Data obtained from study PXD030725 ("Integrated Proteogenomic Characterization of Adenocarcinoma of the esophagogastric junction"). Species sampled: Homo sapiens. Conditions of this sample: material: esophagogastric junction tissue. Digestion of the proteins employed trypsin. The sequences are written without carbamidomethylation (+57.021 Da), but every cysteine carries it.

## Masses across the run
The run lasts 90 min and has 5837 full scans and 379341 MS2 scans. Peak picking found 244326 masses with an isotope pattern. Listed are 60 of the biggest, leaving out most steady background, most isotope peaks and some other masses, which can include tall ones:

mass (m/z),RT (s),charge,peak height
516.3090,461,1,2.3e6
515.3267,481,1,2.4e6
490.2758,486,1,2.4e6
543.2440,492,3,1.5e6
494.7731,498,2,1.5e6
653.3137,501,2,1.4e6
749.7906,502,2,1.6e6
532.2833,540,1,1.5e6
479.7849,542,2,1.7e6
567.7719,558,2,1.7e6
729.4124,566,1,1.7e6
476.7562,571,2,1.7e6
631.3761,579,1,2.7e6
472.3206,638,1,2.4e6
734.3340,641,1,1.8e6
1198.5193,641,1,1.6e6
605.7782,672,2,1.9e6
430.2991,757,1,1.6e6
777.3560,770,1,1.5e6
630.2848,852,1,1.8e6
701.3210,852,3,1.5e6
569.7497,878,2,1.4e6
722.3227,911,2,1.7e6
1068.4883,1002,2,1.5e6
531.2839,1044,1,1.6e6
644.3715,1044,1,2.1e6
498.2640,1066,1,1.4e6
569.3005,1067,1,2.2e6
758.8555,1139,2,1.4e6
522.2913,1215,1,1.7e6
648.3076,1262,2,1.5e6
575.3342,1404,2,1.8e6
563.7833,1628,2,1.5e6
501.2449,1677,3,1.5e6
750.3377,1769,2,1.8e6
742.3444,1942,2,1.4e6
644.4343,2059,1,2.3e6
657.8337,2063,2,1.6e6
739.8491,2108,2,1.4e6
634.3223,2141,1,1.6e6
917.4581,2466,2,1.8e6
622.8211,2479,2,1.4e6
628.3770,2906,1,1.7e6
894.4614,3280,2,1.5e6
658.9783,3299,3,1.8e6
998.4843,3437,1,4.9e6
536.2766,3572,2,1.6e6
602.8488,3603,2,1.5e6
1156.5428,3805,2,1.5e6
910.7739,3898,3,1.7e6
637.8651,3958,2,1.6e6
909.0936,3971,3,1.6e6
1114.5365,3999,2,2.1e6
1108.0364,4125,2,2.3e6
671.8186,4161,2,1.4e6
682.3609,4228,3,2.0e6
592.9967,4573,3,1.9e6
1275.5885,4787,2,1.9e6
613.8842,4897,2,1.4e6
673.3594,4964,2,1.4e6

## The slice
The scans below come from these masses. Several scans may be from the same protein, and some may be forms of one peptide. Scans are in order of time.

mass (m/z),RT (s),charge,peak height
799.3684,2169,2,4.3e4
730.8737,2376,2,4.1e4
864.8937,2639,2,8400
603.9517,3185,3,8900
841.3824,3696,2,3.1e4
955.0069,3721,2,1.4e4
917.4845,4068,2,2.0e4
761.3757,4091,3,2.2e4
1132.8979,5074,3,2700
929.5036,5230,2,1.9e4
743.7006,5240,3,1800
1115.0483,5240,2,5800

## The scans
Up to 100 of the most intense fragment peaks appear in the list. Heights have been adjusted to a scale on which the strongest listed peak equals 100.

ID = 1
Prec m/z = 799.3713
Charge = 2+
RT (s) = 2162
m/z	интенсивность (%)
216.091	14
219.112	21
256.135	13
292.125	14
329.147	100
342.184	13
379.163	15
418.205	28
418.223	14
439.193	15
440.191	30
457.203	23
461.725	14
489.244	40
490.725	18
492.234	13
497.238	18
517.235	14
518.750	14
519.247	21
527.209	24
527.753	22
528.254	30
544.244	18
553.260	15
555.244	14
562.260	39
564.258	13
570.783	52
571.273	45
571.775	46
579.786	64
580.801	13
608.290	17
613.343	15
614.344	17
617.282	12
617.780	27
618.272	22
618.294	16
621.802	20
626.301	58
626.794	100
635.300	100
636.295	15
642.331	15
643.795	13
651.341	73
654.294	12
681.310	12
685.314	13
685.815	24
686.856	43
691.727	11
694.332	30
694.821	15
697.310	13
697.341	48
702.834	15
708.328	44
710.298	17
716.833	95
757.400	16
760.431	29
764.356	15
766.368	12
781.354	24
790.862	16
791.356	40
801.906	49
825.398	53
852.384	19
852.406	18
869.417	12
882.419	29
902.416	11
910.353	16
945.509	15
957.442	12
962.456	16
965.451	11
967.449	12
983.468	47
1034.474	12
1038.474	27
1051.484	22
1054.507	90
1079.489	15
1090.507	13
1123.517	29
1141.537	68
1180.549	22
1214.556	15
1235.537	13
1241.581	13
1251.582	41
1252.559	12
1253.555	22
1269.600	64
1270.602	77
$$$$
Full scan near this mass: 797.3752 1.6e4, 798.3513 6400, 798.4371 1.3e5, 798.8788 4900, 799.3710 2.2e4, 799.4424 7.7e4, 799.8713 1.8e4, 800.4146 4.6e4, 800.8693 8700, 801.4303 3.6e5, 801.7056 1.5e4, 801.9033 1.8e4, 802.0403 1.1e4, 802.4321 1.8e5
Match: FAAQAAHQGTASQYF 0.99
Protein: Copine-1 (CPNE1, Q99829)
Assigned peaks: 219.11 = b2+, 329.15 = y2+, 379.16 = internal SQY, 418.21 = b4+, 457.20 = y3+, 489.24 = b5+, 492.23 = b10++, 518.75 = b11-H2O++, 519.25 = b11-NH3++, 527.21 = y4-NH3+, 527.75 = b11++, 544.24 = y4+, 555.24 = y10++, 562.26 = b12-H2O++, 571.27 = b12++, 571.78 = b12++ isotope, 626.30 = b13-H2O++, 626.79 = b13-NH3++, 635.30 = b13++, 681.31 = y13-H2O++, 697.34 = b7+, 708.33 = b14-NH3++, 716.83 = b14++, 790.86 = parent-NH3++, 825.40 = b8+, 882.42 = b9+, 965.45 = b10-H2O+, 983.47 = b10+, 1038.47 = y9+, 1054.51 = b11+, 1123.52 = b12-H2O+, 1141.54 = b12+, 1180.55 = y11+, 1251.58 = b13-H2O+, 1252.56 = b13-NH3+, 1269.60 = b13+, 1270.60 = b13+ isotope

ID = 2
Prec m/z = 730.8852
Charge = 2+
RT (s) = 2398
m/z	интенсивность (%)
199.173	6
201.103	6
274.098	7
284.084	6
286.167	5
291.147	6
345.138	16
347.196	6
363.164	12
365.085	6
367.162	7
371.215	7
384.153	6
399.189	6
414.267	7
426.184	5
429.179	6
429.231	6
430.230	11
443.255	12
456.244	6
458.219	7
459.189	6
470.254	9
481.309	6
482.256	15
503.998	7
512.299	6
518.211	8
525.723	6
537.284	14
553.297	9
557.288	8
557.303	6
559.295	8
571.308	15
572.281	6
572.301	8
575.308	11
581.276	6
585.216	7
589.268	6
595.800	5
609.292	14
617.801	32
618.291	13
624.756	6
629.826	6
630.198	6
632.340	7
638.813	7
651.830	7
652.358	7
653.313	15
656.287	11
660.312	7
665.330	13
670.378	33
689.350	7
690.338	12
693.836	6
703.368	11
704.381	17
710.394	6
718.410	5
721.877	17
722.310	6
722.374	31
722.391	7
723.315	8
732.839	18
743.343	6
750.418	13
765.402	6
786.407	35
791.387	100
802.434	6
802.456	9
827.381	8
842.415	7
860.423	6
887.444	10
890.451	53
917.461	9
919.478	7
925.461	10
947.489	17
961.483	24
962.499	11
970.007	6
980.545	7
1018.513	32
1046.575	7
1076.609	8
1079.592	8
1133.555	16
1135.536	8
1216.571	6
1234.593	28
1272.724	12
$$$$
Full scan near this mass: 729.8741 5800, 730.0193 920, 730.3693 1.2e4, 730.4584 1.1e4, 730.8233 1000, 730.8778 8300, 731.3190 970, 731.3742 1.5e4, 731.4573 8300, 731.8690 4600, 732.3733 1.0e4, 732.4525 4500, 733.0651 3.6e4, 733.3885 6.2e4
Match: LLTDGAVTDVEATR 0.99
Protein: Copine-1 (CPNE1, Q99829)
Assigned peaks: 345.14 = internal TDGA, 443.26 = b4+, 482.26 = b5-H2O+, 553.30 = b6-H2O+, 557.30 = y5-H2O+, 571.31 = b6+, 575.31 = y5+, 609.29 = y12-NH3++, 617.80 = y12++, 652.36 = b7-H2O+, 665.33 = y13-H2O++, 670.38 = b7+, 690.34 = y6+, 721.88 = parent-H2O++, 722.37 = parent-NH3++, 791.39 = y7+, 890.45 = y8+, 961.48 = y9+, 1018.51 = y10+, 1133.56 = y11+, 1216.57 = y12-H2O+, 1234.59 = y12+

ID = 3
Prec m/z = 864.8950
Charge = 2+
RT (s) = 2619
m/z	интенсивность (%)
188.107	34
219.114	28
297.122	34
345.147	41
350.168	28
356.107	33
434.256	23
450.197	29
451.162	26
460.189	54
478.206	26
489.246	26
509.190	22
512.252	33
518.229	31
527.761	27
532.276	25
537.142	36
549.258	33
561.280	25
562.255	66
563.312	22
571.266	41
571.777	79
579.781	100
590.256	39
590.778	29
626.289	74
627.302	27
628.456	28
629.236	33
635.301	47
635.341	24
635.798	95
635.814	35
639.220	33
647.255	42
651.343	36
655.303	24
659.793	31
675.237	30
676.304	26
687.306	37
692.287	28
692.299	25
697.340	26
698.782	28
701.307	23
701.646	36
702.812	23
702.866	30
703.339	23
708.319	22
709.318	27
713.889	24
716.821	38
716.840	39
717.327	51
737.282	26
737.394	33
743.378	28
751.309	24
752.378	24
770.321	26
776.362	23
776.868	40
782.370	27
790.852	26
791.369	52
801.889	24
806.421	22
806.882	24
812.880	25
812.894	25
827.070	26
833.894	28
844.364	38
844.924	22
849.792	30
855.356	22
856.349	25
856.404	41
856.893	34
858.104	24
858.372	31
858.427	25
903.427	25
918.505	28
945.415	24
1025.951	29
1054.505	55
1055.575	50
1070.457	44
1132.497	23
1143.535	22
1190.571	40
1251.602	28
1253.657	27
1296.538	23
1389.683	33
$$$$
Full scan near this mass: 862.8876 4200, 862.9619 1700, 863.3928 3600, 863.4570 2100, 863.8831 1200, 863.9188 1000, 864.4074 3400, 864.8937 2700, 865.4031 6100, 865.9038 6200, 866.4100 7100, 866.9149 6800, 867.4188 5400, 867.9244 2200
Relative to scan 1, this peptide measures about 131.05 Da heavier. Shared peaks include that scan's b2+, b5+, b7+, b11+, b11++, b12++, b13++ and b14++. Shifted by that mass: that scan's y2+ to 460.19 (y3+ here).
Match: FAAQAAHQGTASQYFM 0.98
Protein: Copine-1 (CPNE1, Q99829)
Assigned peaks: 219.11 = b2+, 297.12 = y2+, 460.19 = y3+, 489.25 = b5+, 527.76 = b11++, 571.27 = b12++, 626.29 = b13-H2O++, 635.30 = b13++, 697.34 = b7+, 708.32 = b14-NH3++, 716.84 = b14++, 782.37 = y15-H2O++, 791.37 = y15++, 1054.51 = b11+, 1251.60 = b13-H2O+

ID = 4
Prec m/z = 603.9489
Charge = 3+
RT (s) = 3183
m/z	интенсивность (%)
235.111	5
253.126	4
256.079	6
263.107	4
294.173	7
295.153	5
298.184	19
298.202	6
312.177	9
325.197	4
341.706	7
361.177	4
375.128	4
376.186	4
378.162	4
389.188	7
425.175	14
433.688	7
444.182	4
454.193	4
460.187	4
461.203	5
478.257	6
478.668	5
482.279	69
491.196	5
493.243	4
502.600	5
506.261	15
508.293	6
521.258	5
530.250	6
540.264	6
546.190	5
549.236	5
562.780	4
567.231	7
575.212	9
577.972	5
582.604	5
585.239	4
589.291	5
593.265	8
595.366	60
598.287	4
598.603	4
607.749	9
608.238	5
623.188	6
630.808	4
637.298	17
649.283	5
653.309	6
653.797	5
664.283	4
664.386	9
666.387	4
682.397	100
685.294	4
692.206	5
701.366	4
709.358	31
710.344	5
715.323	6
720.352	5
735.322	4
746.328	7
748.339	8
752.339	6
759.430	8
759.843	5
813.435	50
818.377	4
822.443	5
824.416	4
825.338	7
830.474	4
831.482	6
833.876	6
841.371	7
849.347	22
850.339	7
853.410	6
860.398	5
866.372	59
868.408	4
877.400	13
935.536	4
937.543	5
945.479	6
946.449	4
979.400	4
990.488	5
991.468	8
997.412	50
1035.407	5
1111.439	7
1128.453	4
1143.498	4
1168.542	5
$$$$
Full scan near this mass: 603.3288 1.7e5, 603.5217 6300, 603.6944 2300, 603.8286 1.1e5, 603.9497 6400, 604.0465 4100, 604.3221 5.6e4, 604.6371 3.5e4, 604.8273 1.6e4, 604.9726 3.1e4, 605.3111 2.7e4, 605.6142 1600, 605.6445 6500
Match: KYDVMNDMMSLGIHR 0.99
Protein: 2-methoxy-6-polyprenyl-1,4-benzoquinol methylase, mitochondrial (COQ5, Q5HYK3)
Assigned peaks: 295.15 = y2-NH3+, 298.18 = y5++, 312.18 = y2+, 341.71 = y6++, 378.16 = internal YDV, 389.19 = b3-H2O+, 425.18 = b7-NH3++, 433.69 = b7++, 460.19 = internal DVMN, 482.28 = y4+, 506.26 = b4+, 521.26 = y9-H2O++, 530.25 = y9++, 595.37 = y5+, 598.29 = parent-NH3+++, 608.24 = b10++, 637.30 = b5+, 664.39 = y6-H2O+, 682.40 = y6+, 759.84 = y13++, 813.44 = y7+, 818.38 = b14++, 841.37 = y14++, 849.35 = b7-NH3+, 866.37 = b7+, 979.40 = b8-H2O+, 997.41 = b8+, 1111.44 = b9-NH3+, 1128.45 = b9+

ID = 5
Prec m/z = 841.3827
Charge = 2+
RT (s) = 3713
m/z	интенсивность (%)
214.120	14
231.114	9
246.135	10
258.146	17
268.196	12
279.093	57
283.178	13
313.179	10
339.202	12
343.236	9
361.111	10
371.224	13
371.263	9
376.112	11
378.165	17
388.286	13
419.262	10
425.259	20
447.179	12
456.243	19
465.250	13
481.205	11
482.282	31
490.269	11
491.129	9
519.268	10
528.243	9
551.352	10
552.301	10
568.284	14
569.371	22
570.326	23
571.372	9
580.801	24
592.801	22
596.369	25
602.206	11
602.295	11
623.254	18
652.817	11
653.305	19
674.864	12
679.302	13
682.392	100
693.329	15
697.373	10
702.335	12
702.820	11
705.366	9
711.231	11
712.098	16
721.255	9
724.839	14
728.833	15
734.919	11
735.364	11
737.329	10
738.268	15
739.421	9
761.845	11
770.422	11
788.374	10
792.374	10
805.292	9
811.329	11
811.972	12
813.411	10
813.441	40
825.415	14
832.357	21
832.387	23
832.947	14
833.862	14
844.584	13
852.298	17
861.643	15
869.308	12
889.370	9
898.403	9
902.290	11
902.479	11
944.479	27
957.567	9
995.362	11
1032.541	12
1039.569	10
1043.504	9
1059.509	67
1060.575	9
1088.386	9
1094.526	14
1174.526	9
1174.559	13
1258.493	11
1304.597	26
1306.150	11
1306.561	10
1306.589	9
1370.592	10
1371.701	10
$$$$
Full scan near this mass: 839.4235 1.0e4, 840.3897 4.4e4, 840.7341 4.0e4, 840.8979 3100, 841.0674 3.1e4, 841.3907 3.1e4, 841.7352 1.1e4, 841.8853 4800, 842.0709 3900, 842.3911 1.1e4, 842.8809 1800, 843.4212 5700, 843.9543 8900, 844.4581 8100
Against scan 4, the neutral mass is about 128.07 Da lighter. Recurring here: scan 4's y4+, y6+ and y7+.
Match: YDVMNDMMSLGIHR 0.99
Protein: 2-methoxy-6-polyprenyl-1,4-benzoquinol methylase, mitochondrial (COQ5, Q5HYK3)
Assigned peaks: 258.15 = internal SLG, 279.09 = b2+, 378.17 = b3+, 425.26 = y3+, 465.25 = y4-NH3+, 482.28 = y4+, 623.25 = b5+, 682.39 = y6+, 693.33 = y12-H2O++, 702.34 = y12++, 721.26 = b6-NH3+, 738.27 = b6+, 813.44 = y7+, 832.39 = parent-H2O++, 852.30 = b7-NH3+, 869.31 = b7+, 944.48 = y8+, 1059.51 = y9+, 1304.60 = y11+, 1370.59 = b12+

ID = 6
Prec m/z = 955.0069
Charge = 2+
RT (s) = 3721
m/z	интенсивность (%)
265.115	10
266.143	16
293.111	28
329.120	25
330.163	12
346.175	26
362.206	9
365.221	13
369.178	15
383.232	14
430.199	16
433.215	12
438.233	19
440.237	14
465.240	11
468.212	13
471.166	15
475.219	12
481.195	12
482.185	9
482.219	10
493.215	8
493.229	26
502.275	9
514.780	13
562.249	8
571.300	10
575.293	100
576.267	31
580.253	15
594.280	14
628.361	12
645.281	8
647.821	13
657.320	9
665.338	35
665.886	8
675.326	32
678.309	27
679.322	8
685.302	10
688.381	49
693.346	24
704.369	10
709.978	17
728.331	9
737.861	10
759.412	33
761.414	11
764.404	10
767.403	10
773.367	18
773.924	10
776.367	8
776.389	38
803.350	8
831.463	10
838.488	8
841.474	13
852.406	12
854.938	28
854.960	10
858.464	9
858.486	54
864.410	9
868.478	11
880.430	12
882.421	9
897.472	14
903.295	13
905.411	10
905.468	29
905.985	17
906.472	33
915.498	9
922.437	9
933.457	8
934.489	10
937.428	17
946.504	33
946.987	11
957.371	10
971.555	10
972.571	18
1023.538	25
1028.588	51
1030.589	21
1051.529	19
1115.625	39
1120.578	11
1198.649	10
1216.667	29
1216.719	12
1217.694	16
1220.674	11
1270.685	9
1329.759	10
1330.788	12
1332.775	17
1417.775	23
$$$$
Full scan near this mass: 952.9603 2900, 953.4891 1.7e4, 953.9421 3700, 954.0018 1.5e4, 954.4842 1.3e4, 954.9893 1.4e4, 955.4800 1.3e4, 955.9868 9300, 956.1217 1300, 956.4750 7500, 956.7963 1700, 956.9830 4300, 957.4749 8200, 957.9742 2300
Match: VTYESLTSGIVAIHSGFK 0.99
Protein: 2-methoxy-6-polyprenyl-1,4-benzoquinol methylase, mitochondrial (COQ5, Q5HYK3)
Assigned peaks: 330.16 = internal ESL, 346.18 = b3-H2O+, 438.23 = y4+, 475.22 = b4-H2O+, 481.20 = internal TYES, 493.23 = b4+, 562.25 = b5-H2O+, 575.29 = y5+, 580.25 = b5+, 675.33 = b6-H2O+, 688.38 = y6+, 693.35 = b6+, 759.41 = y7+, 764.40 = y15-H2O++, 776.39 = b7-H2O+, 854.96 = y16++, 858.49 = y8+, 905.47 = y17++, 946.50 = parent-NH3++, 971.56 = y9+, 1023.54 = a10+, 1028.59 = y10+, 1051.53 = b10+, 1115.63 = y11+, 1198.65 = y12-H2O+, 1216.67 = y12+, 1329.76 = y13+

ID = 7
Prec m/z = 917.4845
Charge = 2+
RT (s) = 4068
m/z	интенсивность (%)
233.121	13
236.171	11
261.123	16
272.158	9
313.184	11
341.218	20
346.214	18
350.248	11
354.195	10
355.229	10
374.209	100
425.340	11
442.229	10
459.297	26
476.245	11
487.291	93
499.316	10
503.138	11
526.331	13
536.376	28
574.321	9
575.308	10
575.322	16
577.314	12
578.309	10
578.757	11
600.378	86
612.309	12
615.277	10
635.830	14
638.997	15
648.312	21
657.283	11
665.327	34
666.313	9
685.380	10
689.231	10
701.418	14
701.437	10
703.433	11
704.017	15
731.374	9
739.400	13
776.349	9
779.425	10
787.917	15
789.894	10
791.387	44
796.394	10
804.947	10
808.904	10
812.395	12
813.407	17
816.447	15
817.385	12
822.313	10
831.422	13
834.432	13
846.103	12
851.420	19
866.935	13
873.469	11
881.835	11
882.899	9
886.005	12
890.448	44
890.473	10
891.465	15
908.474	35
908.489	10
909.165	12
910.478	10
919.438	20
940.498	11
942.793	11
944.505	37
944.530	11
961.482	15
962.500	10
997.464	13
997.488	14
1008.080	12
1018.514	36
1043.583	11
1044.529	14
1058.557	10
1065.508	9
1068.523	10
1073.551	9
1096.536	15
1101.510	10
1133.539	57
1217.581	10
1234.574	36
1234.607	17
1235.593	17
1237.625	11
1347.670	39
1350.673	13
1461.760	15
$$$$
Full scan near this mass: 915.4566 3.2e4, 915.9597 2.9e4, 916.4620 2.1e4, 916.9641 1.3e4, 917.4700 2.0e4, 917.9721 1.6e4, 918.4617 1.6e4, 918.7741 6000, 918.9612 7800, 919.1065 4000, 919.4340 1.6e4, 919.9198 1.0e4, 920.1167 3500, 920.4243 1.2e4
Compared with scan 2, this peptide measures about 373.20 Da heavier. Recurring here: that scan's y5+, y7+, y8+, y9+, y10+, y11+ and y12+. Shifted by that mass: that scan's b4+ to 816.45 (b7+ here), b6+ to 944.51 (b9+ here), b7+ to 1043.58 (b10+ here).
Match: M[Oxidation]LLLLTDGAVTDVEATR 0.99
Protein: Copine-1 (CPNE1, Q99829)
Assigned peaks: 261.12 = b2+, 272.16 = internal AVT, 346.21 = a3+, 374.21 = b3+, 459.30 = a4+, 476.25 = y4+, 487.29 = b4+, 536.38 = b5-CH4SO+, 575.31 = y5+, 600.38 = b5+, 665.33 = y13-H2O++, 701.42 = b6+, 791.39 = y7+, 816.45 = b7+, 873.47 = b8+, 890.45 = y8+, 908.47 = parent-H2O++, 944.51 = b9+, 961.48 = y9+, 1018.51 = y10+, 1043.58 = b10+, 1133.54 = y11+, 1217.58 = y12-NH3+, 1234.61 = y12+, 1347.67 = y13+

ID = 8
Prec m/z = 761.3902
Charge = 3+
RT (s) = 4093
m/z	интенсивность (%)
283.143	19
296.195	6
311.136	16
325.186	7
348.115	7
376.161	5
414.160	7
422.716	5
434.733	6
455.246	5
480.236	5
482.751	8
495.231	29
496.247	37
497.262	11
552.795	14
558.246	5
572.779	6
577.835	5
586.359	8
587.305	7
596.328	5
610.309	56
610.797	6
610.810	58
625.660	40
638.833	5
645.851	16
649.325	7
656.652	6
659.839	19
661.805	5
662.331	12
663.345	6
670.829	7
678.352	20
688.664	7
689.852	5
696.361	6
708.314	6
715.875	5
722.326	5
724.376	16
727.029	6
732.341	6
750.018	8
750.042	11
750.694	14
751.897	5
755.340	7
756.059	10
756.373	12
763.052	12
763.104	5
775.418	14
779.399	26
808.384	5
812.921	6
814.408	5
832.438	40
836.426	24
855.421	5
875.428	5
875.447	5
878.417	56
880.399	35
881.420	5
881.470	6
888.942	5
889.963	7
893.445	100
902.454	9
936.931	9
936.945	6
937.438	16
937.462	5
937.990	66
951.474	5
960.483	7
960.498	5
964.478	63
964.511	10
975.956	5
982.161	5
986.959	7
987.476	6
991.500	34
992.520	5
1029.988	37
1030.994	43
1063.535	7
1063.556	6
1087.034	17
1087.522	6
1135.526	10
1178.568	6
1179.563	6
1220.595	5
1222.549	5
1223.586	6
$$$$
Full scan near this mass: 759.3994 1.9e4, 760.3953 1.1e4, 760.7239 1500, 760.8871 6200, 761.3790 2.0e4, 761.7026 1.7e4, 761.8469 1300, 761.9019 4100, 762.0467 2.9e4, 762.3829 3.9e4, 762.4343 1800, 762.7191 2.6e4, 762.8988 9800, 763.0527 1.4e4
Match: M[Oxidation]HPLPGTQLLDVAGGTGDIAFR 0.99
Protein: 2-methoxy-6-polyprenyl-1,4-benzoquinol methylase, mitochondrial (COQ5, Q5HYK3)
Assigned peaks: 482.75 = y10++, 495.23 = b4+, 496.25 = b9++, 552.80 = b10++, 610.31 = b11++, 610.81 = b11++ isotope, 649.33 = b6+, 659.84 = b12++, 678.35 = y6+, 732.34 = b7-H2O+, 779.40 = y7+, 836.43 = y8+, 875.43 = y9-H2O+, 878.42 = b8+, 888.94 = b18++, 893.45 = y9+, 936.95 = b19-NH3++, 964.48 = y10+, 991.50 = b9+, 1063.56 = y11+, 1178.57 = y12+, 1179.56 = y12+ isotope
Likely interfering peptide: DMTLIHGYFGSTQGLSDELAK (3+, m/z 761.71): 662.33 = y6+, 775.42 = y7+, 832.44 = y8+, 960.50 = y9+, 1135.53 = b10+, 1222.55 = b11+

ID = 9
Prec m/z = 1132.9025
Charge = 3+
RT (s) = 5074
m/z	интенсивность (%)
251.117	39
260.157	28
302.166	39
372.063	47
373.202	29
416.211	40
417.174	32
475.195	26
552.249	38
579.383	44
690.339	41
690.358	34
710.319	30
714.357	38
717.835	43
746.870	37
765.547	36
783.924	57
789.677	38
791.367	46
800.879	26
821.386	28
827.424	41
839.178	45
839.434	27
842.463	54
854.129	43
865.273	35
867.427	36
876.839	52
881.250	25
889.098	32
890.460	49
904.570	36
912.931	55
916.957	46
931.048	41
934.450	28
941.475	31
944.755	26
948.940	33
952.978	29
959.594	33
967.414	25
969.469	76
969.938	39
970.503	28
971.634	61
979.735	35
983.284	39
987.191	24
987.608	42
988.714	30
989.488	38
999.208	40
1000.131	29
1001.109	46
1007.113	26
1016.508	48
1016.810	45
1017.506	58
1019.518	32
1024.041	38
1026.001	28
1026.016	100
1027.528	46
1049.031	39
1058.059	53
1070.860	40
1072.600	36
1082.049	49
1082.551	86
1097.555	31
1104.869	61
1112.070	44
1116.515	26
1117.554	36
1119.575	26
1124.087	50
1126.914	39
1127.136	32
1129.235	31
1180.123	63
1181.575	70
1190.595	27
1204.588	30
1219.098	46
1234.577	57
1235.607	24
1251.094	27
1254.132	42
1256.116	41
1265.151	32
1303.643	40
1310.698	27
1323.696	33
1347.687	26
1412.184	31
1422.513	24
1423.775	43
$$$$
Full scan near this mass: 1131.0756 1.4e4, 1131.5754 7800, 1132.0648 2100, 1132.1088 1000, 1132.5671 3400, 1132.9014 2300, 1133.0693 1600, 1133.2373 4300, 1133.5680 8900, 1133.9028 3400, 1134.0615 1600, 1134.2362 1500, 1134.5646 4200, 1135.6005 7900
Relative to scan 2, this peptide measures about 1935.93 Da heavier. Recurring here: that scan's y6+, y8+ and y12+.
Match: FAAQAAHQGTASQYFMLLLLTDGAVTDVEATR 0.60; else something else 0.40
Protein: Copine-1 (CPNE1, Q99829), if the peptide is right
Assigned peaks: 690.34 = y6+, 890.46 = y8+, 1016.51 = b19-H2O++, 1082.05 = b20++, 1082.55 = b20++ isotope, 1116.52 = y11-NH3+, 1119.58 = y20-H2O++, 1124.09 = b21-NH3++, 1126.91 = parent-H2O+++, 1181.58 = b22-NH3++, 1234.58 = y12+, 1254.13 = b24++, 1303.64 = b25++, 1347.69 = y13+

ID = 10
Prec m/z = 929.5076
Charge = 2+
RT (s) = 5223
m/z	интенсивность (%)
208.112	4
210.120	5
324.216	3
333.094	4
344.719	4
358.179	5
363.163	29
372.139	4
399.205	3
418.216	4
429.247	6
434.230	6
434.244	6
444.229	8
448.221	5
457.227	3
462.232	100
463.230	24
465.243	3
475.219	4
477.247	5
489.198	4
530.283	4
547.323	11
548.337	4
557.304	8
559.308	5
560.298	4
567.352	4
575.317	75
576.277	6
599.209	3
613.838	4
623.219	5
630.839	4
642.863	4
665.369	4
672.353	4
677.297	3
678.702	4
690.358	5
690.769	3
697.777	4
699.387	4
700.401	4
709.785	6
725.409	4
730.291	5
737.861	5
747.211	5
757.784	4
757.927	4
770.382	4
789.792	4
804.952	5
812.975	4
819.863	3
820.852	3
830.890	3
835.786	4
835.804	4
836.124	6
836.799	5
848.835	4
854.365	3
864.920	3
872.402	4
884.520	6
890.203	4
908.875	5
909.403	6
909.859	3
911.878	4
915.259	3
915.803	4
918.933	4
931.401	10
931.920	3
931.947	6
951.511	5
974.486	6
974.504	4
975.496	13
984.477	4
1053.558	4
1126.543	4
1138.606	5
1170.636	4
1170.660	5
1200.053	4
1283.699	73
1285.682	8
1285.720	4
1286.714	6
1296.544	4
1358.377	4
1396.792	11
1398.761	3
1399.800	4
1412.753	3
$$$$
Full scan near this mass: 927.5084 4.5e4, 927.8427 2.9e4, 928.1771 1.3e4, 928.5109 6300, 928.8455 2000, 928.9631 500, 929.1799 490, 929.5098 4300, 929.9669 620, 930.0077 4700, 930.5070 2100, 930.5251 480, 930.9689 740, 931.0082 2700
Match: SFQVIPVLGEVIAGDWK 0.50; else something else 0.50
Protein: 2-methoxy-6-polyprenyl-1,4-benzoquinol methylase, mitochondrial (COQ5, Q5HYK3), if the peptide is right
Assigned peaks: 363.16 = b3+, 444.23 = b4-H2O+, 448.22 = y3+, 462.23 = b4+, 547.32 = a5+, 557.30 = b5-H2O+, 575.32 = b5+, 576.28 = y5+, 884.52 = b8+, 974.49 = y9+, 1053.56 = b10-NH3+, 1283.70 = y12+, 1396.79 = y13+

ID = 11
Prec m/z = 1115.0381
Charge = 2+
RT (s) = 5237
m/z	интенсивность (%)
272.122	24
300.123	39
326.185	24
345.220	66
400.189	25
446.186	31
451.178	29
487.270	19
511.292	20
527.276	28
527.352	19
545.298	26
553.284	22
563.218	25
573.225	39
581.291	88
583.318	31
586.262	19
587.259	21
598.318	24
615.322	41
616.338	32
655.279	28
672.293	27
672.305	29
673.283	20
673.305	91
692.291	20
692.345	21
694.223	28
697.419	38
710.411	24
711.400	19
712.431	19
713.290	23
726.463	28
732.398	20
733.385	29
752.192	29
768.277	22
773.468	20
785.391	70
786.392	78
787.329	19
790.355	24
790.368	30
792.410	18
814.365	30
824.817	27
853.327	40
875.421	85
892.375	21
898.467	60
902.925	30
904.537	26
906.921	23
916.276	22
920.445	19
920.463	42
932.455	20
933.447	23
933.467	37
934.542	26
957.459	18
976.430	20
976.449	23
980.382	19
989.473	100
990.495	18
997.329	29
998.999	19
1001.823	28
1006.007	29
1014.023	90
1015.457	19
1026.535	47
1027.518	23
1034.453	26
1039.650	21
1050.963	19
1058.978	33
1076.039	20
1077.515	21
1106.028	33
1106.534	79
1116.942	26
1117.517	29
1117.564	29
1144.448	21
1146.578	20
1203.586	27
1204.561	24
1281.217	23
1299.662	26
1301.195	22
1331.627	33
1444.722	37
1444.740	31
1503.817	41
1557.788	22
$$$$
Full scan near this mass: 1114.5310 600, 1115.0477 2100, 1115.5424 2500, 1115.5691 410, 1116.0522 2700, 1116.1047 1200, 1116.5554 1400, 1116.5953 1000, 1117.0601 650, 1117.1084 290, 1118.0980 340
Match: SDPLCVLLQDVGGGSWAELGR 0.99
Protein: Copine-1 (CPNE1, Q99829)
Assigned peaks: 272.12 = a3+, 300.12 = b3+, 345.22 = y3+, 545.30 = y5+, 573.23 = b5+, 672.31 = b6+, 785.39 = b7+, 875.42 = y8+, 898.47 = b8+, 932.46 = y9+, 989.47 = y10+, 1014.02 = y19++, 1026.54 = b9+, 1106.03 = parent-H2O++, 1106.53 = parent-NH3++, 1203.59 = y12+, 1331.63 = y13+, 1444.72 = y14+, 1557.79 = y15+

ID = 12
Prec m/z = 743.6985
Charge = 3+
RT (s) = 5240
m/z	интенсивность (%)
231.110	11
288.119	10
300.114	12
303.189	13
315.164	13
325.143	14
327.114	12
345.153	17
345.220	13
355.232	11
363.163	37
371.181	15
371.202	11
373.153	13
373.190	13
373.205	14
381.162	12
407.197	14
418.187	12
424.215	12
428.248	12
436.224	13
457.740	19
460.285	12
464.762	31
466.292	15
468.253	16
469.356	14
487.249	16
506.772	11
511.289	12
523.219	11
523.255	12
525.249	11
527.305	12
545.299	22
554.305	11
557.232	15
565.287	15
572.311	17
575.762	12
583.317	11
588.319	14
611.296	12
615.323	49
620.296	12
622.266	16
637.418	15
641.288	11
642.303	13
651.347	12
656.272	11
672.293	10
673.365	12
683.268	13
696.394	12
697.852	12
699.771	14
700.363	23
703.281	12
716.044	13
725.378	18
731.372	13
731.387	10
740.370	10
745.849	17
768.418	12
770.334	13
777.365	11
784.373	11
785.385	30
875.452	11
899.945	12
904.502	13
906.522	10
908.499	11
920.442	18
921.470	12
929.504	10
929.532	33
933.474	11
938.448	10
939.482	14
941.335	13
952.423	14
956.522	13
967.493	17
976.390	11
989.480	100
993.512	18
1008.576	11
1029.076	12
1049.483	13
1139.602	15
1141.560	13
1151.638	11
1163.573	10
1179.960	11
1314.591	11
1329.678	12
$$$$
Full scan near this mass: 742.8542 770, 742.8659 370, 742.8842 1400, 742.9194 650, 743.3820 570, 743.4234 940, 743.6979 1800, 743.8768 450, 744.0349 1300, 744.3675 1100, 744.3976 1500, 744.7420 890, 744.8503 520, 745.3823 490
Same neutral mass as scan 11, at another charge and at about the same time. The peaks in common include scan 11's b3+, b6+, b7+, y3+, y5+ and y10+.
Match: SDPLCVLLQDVGGGSWAELGR 0.90
Protein: Copine-1 (CPNE1, Q99829)
Assigned peaks: 300.11 = b3+, 345.22 = y3+, 545.30 = y5+, 672.29 = b6+, 731.39 = y6+, 785.39 = b7+, 875.45 = y8+, 899.95 = y17-H2O++, 989.48 = y10+, 1141.56 = b10+, 1314.59 = y13-NH3+

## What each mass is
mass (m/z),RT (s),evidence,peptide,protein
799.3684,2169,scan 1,FAAQAAHQGTASQYF,CPNE1
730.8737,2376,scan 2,LLTDGAVTDVEATR,CPNE1
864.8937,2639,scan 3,FAAQAAHQGTASQYFM,CPNE1
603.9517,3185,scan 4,KYDVMNDMMSLGIHR,COQ5
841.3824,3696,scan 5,YDVMNDMMSLGIHR,COQ5
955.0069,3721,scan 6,VTYESLTSGIVAIHSGFK,COQ5
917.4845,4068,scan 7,M[Oxidation]LLLLTDGAVTDVEATR,CPNE1
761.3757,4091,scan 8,M[Oxidation]HPLPGTQLLDVAGGTGDIAFR,COQ5
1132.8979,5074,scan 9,FAAQAAHQGTASQYFMLLLLTDGAVTDVEATR (uncertain),"CPNE1, if the peptide is right"
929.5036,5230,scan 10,SFQVIPVLGEVIAGDWK (only a guess),"COQ5, if the peptide is right"
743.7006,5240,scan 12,SDPLCVLLQDVGGGSWAELGR,CPNE1
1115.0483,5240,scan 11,SDPLCVLLQDVGGGSWAELGR,CPNE1

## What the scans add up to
- Scans 1, 2, 3, 7, 11 and 12: 5 peptides of Copine-1 (CPNE1, Q99829). These scans cover residues 26-46 and 401-432 of its 537 residues. Scan 9 may belong here too.
- Scans 4, 5, 6 and 8: 4 peptides of 2-methoxy-6-polyprenyl-1,4-benzoquinol methylase, mitochondrial (COQ5, Q5HYK3). These scans cover residues 78-92, 102-123 and 309-326 of its 327 residues. Scan 10 may belong here too.